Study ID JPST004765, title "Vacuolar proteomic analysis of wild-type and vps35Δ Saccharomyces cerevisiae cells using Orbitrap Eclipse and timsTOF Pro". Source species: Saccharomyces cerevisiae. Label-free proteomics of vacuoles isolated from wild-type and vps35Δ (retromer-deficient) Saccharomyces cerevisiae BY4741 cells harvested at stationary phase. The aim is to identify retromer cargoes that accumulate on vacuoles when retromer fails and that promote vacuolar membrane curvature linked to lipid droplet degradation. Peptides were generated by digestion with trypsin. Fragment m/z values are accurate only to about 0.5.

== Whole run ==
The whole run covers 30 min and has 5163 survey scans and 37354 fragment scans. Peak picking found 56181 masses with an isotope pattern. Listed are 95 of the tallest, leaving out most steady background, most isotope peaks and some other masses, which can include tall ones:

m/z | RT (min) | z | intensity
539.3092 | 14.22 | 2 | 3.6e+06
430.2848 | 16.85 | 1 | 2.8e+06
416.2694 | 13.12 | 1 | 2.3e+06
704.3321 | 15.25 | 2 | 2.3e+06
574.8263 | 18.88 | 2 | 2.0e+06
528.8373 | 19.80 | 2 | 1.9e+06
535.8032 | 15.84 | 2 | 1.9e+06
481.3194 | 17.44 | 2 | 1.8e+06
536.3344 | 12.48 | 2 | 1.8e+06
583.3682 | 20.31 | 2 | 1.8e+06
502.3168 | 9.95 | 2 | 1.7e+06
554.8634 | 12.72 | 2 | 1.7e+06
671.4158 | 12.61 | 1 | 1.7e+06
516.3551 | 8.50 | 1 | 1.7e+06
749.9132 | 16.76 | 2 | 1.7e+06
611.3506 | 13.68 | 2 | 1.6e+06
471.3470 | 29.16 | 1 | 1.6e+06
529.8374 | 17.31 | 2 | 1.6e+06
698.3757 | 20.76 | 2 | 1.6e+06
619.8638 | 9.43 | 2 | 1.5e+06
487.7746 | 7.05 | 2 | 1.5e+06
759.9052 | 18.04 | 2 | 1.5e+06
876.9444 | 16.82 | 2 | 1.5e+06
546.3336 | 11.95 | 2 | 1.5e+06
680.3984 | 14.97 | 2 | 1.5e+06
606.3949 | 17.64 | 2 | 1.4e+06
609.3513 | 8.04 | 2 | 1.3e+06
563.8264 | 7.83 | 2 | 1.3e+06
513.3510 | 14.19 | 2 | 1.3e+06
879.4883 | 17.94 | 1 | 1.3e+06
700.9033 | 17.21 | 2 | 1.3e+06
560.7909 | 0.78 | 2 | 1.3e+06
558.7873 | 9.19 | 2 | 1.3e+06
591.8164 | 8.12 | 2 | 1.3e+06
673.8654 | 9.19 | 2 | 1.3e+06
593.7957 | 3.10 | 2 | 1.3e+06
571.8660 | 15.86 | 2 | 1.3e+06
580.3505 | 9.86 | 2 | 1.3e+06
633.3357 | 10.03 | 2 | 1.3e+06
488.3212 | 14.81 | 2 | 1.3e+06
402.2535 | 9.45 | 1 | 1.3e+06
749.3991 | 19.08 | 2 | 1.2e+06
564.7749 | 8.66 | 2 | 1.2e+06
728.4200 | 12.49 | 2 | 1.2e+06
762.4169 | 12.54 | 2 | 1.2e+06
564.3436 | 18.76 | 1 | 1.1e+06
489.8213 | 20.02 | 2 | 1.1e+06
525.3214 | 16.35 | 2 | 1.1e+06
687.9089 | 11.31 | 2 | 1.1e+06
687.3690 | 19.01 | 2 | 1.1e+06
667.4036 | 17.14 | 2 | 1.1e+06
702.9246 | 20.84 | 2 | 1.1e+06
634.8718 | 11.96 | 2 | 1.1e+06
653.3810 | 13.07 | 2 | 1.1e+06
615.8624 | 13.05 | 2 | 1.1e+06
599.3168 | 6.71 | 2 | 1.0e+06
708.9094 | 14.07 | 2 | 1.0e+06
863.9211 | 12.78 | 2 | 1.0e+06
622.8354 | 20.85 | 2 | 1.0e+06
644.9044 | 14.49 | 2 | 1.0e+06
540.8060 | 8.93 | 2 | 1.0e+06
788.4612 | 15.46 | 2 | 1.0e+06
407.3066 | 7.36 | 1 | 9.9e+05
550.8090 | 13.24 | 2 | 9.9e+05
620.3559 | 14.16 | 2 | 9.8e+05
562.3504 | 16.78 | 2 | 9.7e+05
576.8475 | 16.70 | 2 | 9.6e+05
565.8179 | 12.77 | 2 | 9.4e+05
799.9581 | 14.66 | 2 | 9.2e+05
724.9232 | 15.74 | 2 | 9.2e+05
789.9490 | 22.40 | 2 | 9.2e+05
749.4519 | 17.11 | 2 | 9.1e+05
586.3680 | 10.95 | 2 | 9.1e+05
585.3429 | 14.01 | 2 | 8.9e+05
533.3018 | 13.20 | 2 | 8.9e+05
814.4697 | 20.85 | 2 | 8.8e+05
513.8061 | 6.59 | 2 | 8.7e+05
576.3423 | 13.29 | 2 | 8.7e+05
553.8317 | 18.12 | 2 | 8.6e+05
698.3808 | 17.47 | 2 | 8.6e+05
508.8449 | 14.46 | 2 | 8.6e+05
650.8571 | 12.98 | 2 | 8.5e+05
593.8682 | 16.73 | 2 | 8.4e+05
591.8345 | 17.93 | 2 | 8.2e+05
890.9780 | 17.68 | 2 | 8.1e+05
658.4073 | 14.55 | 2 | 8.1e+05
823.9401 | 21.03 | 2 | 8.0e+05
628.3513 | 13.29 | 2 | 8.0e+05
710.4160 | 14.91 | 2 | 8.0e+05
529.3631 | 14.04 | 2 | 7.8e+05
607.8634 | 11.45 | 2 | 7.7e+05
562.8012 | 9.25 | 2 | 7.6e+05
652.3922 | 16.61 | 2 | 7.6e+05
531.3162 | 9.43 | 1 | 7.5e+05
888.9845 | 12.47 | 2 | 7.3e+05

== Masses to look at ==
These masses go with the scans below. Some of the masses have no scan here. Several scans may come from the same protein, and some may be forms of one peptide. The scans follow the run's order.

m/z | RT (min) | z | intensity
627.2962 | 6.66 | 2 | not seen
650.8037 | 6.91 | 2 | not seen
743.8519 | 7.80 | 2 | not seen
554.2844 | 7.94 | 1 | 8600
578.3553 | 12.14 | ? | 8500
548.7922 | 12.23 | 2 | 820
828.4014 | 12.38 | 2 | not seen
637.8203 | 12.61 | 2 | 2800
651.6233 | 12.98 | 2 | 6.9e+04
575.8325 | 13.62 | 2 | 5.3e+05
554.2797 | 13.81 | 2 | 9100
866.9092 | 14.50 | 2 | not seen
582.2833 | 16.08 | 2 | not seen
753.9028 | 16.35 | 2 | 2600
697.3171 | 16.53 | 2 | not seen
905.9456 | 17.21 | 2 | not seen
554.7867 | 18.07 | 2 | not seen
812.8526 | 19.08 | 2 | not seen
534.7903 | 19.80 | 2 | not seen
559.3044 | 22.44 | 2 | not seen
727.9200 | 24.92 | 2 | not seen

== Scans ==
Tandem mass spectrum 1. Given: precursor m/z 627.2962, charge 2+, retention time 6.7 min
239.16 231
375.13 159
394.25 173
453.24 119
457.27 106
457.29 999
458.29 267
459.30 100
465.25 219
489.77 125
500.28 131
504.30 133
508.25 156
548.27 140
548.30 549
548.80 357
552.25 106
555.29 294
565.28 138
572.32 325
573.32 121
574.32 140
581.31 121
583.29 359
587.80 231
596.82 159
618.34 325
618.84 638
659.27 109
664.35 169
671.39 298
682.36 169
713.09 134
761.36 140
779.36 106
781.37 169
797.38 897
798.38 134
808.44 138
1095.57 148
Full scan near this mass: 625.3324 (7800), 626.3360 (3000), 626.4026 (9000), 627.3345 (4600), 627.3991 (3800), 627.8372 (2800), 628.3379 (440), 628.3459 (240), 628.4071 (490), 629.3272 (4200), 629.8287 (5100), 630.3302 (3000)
Matches: {"GTADTHVDPQGR": "high, 90%"}
Ion assignments: 457.29 -> y4, 458.29 -> y4 M+1, 548.30 -> y10++, 555.29 -> y5-NH3 or a6, 565.28 -> b6-H2O, 572.32 -> y5, 573.32 -> y5 M+1, 583.29 -> b6, 618.34 -> precursor-H2O++, 664.35 -> b7-H2O, 671.39 -> y6, 682.36 -> b7, 779.36 -> b8-H2O, 797.38 -> b8, 798.38 -> b8 M+1, 808.44 -> y7, 1095.57 -> y10

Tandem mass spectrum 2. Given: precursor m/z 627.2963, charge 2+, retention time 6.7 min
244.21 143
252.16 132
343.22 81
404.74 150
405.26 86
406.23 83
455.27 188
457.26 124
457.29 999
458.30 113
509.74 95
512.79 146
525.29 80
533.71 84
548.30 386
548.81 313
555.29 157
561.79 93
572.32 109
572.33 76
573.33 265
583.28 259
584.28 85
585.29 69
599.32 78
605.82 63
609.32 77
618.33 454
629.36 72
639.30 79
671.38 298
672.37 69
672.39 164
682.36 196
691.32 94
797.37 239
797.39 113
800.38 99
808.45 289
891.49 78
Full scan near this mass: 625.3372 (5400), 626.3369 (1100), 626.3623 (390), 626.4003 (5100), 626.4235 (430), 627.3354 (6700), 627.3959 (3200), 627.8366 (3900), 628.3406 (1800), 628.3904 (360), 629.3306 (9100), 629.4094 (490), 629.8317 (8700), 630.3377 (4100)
The same precursor as scan 1 and at about the same time. The peaks in common include scan 1's b6, b7, b8, y4, y5, y6, y7 and y10++.
Matches: {"GTADTHVDPQGR": "very high, 99%"}
Ion assignments: 343.22 -> y3-NH3, 404.74 -> y7++, 455.27 -> y8++, 457.29 -> y4, 458.30 -> y4 M+1, 512.79 -> y9++, 548.30 -> y10++, 555.29 -> y5-NH3 or a6, 572.32 -> y5, 583.28 -> b6, 584.28 -> b6 M+1, 618.33 -> precursor-H2O++, 671.38 -> y6, 672.37 -> y6 M+1, 682.36 -> b7, 797.37 -> b8, 808.45 -> y7, 891.49 -> y8-H2O

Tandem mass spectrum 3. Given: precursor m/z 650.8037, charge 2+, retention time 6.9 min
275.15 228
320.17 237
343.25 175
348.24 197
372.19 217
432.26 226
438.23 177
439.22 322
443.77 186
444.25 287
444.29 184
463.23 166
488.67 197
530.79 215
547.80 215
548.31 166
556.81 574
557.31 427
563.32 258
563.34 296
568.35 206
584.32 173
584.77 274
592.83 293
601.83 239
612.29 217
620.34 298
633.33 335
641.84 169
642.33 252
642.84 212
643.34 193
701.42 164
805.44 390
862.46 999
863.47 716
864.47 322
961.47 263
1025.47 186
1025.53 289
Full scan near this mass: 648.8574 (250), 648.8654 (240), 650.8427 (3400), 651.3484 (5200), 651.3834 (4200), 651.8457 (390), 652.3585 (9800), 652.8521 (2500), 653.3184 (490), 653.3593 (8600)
Matches: {"TSSYGGGQESTVK": "high, 90%"}
Ion assignments: 439.22 -> b4, 556.81 -> y11++, 563.34 -> y5, 641.84 -> precursor-H2O++, 805.44 -> y8, 862.46 -> y9, 863.47 -> y9 M+1, 1025.53 -> y10

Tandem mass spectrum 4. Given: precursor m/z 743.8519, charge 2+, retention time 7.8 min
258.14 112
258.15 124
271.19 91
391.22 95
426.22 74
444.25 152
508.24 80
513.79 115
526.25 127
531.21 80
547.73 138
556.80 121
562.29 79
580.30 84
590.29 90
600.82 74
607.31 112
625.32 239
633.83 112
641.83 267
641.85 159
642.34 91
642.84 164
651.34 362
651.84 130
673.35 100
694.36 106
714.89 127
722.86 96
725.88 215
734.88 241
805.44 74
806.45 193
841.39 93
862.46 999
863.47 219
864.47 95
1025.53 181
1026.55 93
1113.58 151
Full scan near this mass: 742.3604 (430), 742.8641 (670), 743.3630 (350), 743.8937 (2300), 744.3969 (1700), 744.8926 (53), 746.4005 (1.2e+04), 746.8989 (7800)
Relative to scan 3, the neutral mass is about 186.10 Da heavier. Shared peaks include that scan's y8, y9, y10 and y11++. Moved by the same mass: scan 3's b4 to 625.32 (b6 here).
Matches: {"VSTSSYGGGQESTVK": "high, 90%"}
Ion assignments: 444.25 -> b5-H2O, 556.80 -> y11++, 607.31 -> b6-H2O, 625.32 -> b6, 673.35 -> y6-H2O, 694.36 -> y14++, 734.88 -> precursor-H2O++, 805.44 -> y8, 862.46 -> y9, 863.47 -> y9 M+1, 1025.53 -> y10, 1026.55 -> y10 M+1

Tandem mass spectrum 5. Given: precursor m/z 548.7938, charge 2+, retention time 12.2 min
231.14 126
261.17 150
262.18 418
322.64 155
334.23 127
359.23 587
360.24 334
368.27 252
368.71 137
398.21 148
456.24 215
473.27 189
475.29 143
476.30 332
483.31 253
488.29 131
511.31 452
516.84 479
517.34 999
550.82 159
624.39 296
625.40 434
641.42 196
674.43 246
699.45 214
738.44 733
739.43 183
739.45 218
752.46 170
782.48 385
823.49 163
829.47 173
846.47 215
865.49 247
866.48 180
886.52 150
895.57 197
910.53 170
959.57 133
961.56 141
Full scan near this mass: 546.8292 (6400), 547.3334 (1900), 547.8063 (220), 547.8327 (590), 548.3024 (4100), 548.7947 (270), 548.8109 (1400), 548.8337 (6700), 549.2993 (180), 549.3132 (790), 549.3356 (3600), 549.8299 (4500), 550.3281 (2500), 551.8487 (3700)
Matches: {"HLM[Oxidation]LINPDK": "very high, 99%"}
Ion assignments: 262.18 -> y2, 359.23 -> y3, 398.21 -> b3, 456.24 -> y4-NH3, 473.27 -> y4, 483.31 -> a4, 511.31 -> b4, 624.39 -> b5, 699.45 -> y6, 738.44 -> b6, 739.43 -> b6 M+1, 829.47 -> y7-NH3, 846.47 -> y7, 959.57 -> y8

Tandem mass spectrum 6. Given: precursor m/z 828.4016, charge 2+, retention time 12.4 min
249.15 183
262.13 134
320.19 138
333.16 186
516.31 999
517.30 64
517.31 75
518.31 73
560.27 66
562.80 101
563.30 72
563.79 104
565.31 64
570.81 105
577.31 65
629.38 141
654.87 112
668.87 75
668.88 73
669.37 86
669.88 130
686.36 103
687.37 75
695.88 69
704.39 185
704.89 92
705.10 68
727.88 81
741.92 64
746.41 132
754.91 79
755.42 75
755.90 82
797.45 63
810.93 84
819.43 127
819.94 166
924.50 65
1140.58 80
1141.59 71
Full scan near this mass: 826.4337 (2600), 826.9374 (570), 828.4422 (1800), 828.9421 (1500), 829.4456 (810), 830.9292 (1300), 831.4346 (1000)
Matches: {"M[Oxidation]NAPQKPEDIPVATE": "very high, 99%"}
Ion assignments: 249.15 -> y2, 262.13 -> b2, 320.19 -> y3, 333.16 -> b3, 516.31 -> y5, 517.30 -> y5 M+1, 570.81 -> b10++, 629.38 -> y6, 668.87 -> b12++, 669.37 -> b6-NH3, 686.36 -> b6, 704.39 -> b13++, 819.43 -> precursor-H2O++, 1140.58 -> b10, 1141.59 -> b10 M+1

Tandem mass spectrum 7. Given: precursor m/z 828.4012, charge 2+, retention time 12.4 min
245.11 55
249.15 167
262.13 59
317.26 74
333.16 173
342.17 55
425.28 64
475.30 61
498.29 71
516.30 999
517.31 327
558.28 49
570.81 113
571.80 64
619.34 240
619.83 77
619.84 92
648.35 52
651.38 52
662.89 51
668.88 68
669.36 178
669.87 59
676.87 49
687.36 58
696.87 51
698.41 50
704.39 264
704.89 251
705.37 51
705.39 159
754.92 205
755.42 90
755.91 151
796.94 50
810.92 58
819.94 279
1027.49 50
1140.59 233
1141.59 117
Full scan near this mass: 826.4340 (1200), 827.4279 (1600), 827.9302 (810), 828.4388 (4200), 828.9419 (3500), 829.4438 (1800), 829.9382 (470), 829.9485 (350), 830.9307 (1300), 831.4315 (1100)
Same precursor as scan 6 and at about the same time. The peaks in common include that scan's b2, b3, b10, b10++, b12++, b13++, y2 and y5.
Matches: {"M[Oxidation]NAPQKPEDIPVATE": "very high, 99%"}
Ion assignments: 245.11 -> b2-NH3, 249.15 -> y2, 262.13 -> b2, 333.16 -> b3, 498.29 -> y5-H2O, 516.30 -> y5, 517.31 -> y5 M+1, 558.28 -> b5, 570.81 -> b10++, 619.34 -> b11++, 668.88 -> b12++, 669.36 -> b6-NH3, 704.39 -> b13++, 754.92 -> y14++ or b14++, 1027.49 -> b9, 1140.59 -> b10, 1141.59 -> b10 M+1

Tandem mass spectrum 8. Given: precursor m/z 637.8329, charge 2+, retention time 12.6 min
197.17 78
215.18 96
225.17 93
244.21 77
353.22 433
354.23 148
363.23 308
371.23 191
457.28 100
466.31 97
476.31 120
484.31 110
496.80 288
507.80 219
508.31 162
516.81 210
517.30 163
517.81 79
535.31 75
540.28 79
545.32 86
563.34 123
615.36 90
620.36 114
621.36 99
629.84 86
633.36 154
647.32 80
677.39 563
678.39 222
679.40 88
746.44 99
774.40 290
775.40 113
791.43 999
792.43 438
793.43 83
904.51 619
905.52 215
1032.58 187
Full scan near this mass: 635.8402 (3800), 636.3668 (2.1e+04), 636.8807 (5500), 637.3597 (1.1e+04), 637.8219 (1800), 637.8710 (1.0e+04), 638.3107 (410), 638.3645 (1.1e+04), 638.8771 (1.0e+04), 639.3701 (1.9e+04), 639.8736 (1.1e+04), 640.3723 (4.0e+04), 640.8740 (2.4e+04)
Matches: {"EIQLNGGSISEK": "very high, 99%"}
Ion assignments: 215.18 -> a2, 225.17 -> b2-H2O, 353.22 -> b3-H2O, 363.23 -> y3, 371.23 -> b3, 466.31 -> b4-H2O, 476.31 -> y4, 484.31 -> b4, 507.80 -> y10-H2O++, 516.81 -> y10++, 545.32 -> y5-H2O, 563.34 -> y5, 620.36 -> y6, 677.39 -> y7, 678.39 -> y7 M+1, 774.40 -> y8-NH3, 775.40 -> y8-NH3 M+1, 791.43 -> y8, 792.43 -> y8 M+1, 904.51 -> y9, 905.52 -> y9 M+1, 1032.58 -> y10

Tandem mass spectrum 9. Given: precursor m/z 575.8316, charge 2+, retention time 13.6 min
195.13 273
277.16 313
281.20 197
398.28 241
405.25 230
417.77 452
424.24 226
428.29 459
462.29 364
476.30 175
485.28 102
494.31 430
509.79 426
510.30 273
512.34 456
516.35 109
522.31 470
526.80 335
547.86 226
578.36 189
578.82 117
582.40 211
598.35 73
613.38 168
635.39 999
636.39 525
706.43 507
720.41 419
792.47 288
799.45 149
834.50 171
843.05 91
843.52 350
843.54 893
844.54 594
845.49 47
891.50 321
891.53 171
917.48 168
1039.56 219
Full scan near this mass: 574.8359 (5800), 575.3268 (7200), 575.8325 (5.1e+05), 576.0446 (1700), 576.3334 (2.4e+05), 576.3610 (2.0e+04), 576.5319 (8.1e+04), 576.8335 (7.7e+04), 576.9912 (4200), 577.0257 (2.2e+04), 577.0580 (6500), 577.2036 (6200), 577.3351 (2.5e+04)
Matches: {"GHIDVLAQAVK": "very high, 99%"}
Ion assignments: 195.13 -> b2, 405.25 -> b4-H2O, 417.77 -> b8++, 428.29 -> y4-NH3, 516.35 -> y5, 522.31 -> b5, 635.39 -> b6, 636.39 -> b6 M+1, 706.43 -> b7, 834.50 -> b8, 843.54 -> y8, 844.54 -> y8 M+1

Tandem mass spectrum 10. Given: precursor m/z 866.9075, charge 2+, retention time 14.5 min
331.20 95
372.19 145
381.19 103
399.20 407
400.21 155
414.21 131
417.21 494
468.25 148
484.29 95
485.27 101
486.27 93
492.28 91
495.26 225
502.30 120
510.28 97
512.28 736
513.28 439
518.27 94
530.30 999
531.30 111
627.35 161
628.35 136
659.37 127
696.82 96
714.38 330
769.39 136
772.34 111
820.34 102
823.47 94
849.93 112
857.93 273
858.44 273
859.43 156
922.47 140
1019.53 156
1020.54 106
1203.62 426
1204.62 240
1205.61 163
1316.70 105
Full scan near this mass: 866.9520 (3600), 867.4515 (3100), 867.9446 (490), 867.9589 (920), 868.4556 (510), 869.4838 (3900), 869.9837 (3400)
Matches: {"NSNTLPSPPGFEGNSSK": "high, 90%"}
Ion assignments: 399.20 -> b4-H2O, 417.21 -> b4, 492.28 -> y5, 502.30 -> a5, 510.28 -> y10++, 512.28 -> b5-H2O, 530.30 -> b5, 531.30 -> b5 M+1, 627.35 -> b6, 714.38 -> b7, 857.93 -> precursor-H2O++, 922.47 -> y9, 1019.53 -> y10, 1020.54 -> y10 M+1, 1203.62 -> y12, 1204.62 -> y12 M+1, 1316.70 -> y13

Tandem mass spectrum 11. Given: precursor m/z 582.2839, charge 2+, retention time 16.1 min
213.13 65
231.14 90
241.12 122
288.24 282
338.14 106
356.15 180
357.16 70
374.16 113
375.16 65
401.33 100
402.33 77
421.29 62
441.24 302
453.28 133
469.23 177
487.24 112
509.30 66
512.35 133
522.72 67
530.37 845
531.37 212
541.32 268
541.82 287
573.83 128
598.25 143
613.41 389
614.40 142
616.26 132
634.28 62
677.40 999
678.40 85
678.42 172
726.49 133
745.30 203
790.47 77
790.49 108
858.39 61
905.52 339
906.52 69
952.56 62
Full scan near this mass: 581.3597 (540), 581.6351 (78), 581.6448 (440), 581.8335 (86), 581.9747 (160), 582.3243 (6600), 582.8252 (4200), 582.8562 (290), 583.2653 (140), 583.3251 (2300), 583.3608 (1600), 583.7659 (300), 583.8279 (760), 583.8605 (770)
Matches: {"EEDLM[Oxidation]EIIR": "very high, 99%"}
Ion assignments: 231.14 -> a2, 241.12 -> b2-H2O, 288.24 -> y2, 356.15 -> b3-H2O, 374.16 -> b3, 401.33 -> y3, 453.28 -> y7++, 469.23 -> b4-H2O, 487.24 -> b4, 512.35 -> y4-H2O, 530.37 -> y4, 531.37 -> y4 M+1, 616.26 -> b5-H2O, 634.28 -> b5, 677.40 -> y5, 678.40 -> y5 M+1, 745.30 -> b6-H2O, 790.49 -> y6, 858.39 -> b7-H2O, 905.52 -> y7, 906.52 -> y7 M+1

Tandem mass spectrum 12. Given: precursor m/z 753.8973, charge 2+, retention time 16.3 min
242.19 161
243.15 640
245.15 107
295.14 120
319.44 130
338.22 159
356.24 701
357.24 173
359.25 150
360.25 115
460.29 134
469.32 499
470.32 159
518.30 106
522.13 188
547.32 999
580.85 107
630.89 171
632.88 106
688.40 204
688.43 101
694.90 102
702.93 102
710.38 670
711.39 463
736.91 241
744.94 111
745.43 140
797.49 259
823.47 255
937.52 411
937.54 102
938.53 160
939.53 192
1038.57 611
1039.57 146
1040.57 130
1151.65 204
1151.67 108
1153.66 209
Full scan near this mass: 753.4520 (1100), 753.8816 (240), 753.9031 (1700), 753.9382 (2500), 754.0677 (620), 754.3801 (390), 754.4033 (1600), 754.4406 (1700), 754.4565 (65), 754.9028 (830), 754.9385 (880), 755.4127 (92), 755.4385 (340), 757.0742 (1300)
Matches: {"NQLLTNIYSTSPR": "very high, 99%"}
Ion assignments: 243.15 -> b2, 338.22 -> b3-H2O, 356.24 -> b3, 357.24 -> b3 M+1, 359.25 -> y3, 460.29 -> y4, 469.32 -> b4, 470.32 -> b4 M+1, 547.32 -> y5, 632.88 -> y11++, 710.38 -> y6, 744.94 -> precursor-H2O++, 797.49 -> b7, 823.47 -> y7, 937.52 -> y8, 1038.57 -> y9, 1039.57 -> y9 M+1, 1151.65 -> y10

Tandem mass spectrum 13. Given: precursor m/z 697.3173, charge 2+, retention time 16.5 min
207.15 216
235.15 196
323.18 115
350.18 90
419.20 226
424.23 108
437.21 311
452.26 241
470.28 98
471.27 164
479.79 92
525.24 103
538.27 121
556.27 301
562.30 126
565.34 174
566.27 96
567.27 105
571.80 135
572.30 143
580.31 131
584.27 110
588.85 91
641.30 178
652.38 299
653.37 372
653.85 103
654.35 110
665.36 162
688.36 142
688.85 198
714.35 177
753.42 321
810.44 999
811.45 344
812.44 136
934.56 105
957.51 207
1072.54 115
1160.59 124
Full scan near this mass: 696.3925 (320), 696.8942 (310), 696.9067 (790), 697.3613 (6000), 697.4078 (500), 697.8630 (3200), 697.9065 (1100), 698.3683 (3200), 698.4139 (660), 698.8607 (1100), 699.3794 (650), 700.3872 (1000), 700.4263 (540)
Matches: {"SFSDFGTSLTM[Oxidation]GK": "very high, 99%"}
Ion assignments: 207.15 -> a2, 235.15 -> b2, 419.20 -> b4-H2O, 437.21 -> b4, 452.26 -> y4, 470.28 -> y9-H2O++, 556.27 -> a5, 565.34 -> y5, 567.27 -> b5-NH3, 580.31 -> y11++, 584.27 -> b5, 641.30 -> b6, 652.38 -> y6, 653.85 -> y12++, 688.36 -> precursor-H2O++, 714.35 -> a7, 753.42 -> y7, 810.44 -> y8, 811.45 -> y8 M+1, 957.51 -> y9, 1072.54 -> y10

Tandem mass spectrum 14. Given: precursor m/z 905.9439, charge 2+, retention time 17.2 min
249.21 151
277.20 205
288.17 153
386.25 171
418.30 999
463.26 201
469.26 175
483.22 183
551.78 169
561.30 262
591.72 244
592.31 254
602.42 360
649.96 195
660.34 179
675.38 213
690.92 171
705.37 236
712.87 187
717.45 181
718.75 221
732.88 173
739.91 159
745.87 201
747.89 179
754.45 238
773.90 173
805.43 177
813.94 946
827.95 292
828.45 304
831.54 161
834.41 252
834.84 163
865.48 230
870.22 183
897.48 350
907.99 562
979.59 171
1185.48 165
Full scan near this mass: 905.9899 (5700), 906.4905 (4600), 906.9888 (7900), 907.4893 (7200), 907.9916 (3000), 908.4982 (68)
Matches: {"SVFEQNEM[Oxidation]IDAIAVTK": "low, 50%", "anything else": "low, 50%"}
Ion assignments: 418.30 -> y4, 463.26 -> b4, 602.42 -> y6, 705.37 -> b6, 717.45 -> y7, 834.41 -> b7

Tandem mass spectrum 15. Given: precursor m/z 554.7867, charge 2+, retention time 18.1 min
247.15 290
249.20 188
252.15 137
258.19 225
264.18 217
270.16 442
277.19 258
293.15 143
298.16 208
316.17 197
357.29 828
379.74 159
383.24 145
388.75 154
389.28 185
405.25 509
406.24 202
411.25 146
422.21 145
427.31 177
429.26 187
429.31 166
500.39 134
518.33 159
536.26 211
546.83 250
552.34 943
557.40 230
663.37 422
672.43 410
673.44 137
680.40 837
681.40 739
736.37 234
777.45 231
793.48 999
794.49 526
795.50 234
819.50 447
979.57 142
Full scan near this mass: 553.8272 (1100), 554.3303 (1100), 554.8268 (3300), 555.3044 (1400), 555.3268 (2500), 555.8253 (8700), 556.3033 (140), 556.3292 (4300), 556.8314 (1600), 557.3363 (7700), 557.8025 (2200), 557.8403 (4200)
Matches: {"EWLQYIEK": "very high, 99%"}
Ion assignments: 258.19 -> y2-H2O, 298.16 -> b2-H2O, 316.17 -> b2, 389.28 -> y3, 411.25 -> b3-H2O, 429.26 -> b3, 552.34 -> y4, 557.40 -> b4, 663.37 -> y5-NH3, 680.40 -> y5, 793.48 -> y6, 794.49 -> y6 M+1, 979.57 -> y7

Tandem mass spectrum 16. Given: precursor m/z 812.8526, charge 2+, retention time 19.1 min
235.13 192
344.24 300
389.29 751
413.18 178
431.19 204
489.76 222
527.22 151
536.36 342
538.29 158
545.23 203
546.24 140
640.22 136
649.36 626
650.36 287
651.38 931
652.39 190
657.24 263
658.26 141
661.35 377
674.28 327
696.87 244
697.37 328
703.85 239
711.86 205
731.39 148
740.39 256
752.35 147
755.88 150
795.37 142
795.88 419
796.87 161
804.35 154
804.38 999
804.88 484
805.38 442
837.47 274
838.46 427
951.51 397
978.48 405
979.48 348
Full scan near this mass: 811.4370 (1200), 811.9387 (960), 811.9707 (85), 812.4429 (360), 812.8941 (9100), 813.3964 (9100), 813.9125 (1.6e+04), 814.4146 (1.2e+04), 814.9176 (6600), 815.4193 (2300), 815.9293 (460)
Matches: {"DSNNNENWDFLTR": "very high, 99%"}
Ion assignments: 389.29 -> y3, 413.18 -> b4-H2O, 431.19 -> b4, 527.22 -> b5-H2O, 536.36 -> y4, 545.23 -> b5, 651.38 -> y5, 652.39 -> y5 M+1, 657.24 -> b6-NH3, 658.26 -> b6-NH3 M+1, 674.28 -> b6, 711.86 -> y11++, 837.47 -> y6, 951.51 -> y7

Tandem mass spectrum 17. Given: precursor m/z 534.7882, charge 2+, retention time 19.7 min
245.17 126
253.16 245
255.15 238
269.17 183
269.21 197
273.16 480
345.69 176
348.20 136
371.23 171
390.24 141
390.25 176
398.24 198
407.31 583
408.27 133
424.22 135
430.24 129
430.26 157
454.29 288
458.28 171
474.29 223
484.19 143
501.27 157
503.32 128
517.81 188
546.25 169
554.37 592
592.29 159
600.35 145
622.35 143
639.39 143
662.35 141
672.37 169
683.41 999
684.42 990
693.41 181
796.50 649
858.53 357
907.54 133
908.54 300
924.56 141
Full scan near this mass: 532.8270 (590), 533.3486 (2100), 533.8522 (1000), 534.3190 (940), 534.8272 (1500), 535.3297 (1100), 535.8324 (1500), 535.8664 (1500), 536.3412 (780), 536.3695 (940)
Matches: {"SGQIEFFLK": "very high, 99%"}
Ion assignments: 245.17 -> a3, 255.15 -> b3-H2O, 273.16 -> b3, 390.25 -> y3-NH3, 407.31 -> y3, 408.27 -> y3 M+1, 554.37 -> y4, 662.35 -> b6, 683.41 -> y5, 796.50 -> y6, 907.54 -> y7-NH3, 924.56 -> y7

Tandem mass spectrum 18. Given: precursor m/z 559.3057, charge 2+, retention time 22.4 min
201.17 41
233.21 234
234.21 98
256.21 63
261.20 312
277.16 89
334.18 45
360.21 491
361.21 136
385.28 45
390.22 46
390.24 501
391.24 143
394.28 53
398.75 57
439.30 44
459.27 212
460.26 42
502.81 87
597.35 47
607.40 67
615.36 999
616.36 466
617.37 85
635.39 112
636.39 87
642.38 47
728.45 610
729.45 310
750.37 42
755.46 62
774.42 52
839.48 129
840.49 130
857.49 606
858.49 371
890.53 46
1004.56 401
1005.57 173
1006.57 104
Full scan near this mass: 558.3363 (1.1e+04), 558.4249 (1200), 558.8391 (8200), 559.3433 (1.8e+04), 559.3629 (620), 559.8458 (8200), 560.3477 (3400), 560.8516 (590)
Matches: {"IVLEC[Carbamidomethyl]NKNK": "high, 85%", "anything else": "very low, 15%"}
Ion assignments: 261.20 -> y2, 502.81 -> y8++, 597.35 -> b5-H2O, 615.36 -> b5, 616.36 -> b5 M+1, 774.42 -> y6-H2O, 839.48 -> b7-H2O, 840.49 -> b7-NH3, 857.49 -> b7, 858.49 -> b7 M+1, 1004.56 -> y8, 1005.57 -> y8 M+1

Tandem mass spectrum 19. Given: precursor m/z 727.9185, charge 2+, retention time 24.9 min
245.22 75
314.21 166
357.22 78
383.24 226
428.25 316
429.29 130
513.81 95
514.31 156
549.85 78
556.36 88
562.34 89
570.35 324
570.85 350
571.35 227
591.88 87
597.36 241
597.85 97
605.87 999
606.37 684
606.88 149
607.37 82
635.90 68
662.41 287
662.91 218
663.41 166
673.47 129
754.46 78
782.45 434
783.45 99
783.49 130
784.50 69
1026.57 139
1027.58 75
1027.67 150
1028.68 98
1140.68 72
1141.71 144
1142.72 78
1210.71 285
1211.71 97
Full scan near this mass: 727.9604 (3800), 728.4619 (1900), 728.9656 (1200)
Matches: {"GRTIADIQKDLPK": "high, 90%"}
Ion assignments: 357.22 -> y3, 428.25 -> b4, 514.31 -> y9++, 549.85 -> b10++, 570.85 -> y10++, 597.36 -> b6-NH3, 606.37 -> b11++, 1027.67 -> y9, 1028.68 -> y9 M+1, 1140.68 -> y10

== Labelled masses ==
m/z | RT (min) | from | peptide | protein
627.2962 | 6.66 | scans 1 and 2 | GTADTHVDPQGR | YDL086W
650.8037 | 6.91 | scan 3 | TSSYGGGQESTVK | YCP4
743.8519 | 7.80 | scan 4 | VSTSSYGGGQESTVK | YCP4
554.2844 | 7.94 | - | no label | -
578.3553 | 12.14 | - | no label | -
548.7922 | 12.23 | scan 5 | HLM[Oxidation]LINPDK | YJL132W
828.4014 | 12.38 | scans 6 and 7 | M[Oxidation]NAPQKPEDIPVATE | YCP4
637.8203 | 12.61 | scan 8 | EIQLNGGSISEK | RPL3
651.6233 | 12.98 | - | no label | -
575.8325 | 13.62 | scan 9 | GHIDVLAQAVK | YCP4
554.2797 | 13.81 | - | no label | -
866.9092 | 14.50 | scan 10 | NSNTLPSPPGFEGNSSK | EMC4
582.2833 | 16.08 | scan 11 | EEDLM[Oxidation]EIIR | YJL132W
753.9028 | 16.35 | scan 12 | NQLLTNIYSTSPR | YJL132W
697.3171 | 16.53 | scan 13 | SFSDFGTSLTM[Oxidation]GK | YJL132W
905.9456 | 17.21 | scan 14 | SVFEQNEM[Oxidation]IDAIAVTK (uncertain) | RPL3, if the peptide is right
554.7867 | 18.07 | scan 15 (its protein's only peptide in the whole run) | EWLQYIEK | SRF1 (rests on one peptide)
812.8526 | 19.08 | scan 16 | DSNNNENWDFLTR | YJL132W
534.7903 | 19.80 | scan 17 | SGQIEFFLK | YJL132W
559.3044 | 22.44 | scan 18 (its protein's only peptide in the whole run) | IVLEC[Carbamidomethyl]NKNK | CPD1 (rests on one peptide)
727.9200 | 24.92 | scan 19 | GRTIADIQKDLPK | CIT2

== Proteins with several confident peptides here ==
- Scans 3, 4, 6, 7 and 9: 4 peptides of Flavoprotein-like protein YCP4 (YCP4, P25349). These scans cover residues 13-23, 50-64 and 113-127 of its 247 residues.
- Scans 5, 11, 12, 13, 16 and 17: 6 peptides of Uncharacterized protein YJL132W (YJL132W, P47014). These scans cover residues 174-186, 194-202, 239-251, 334-346, 620-628 and 698-706 of its 750 residues.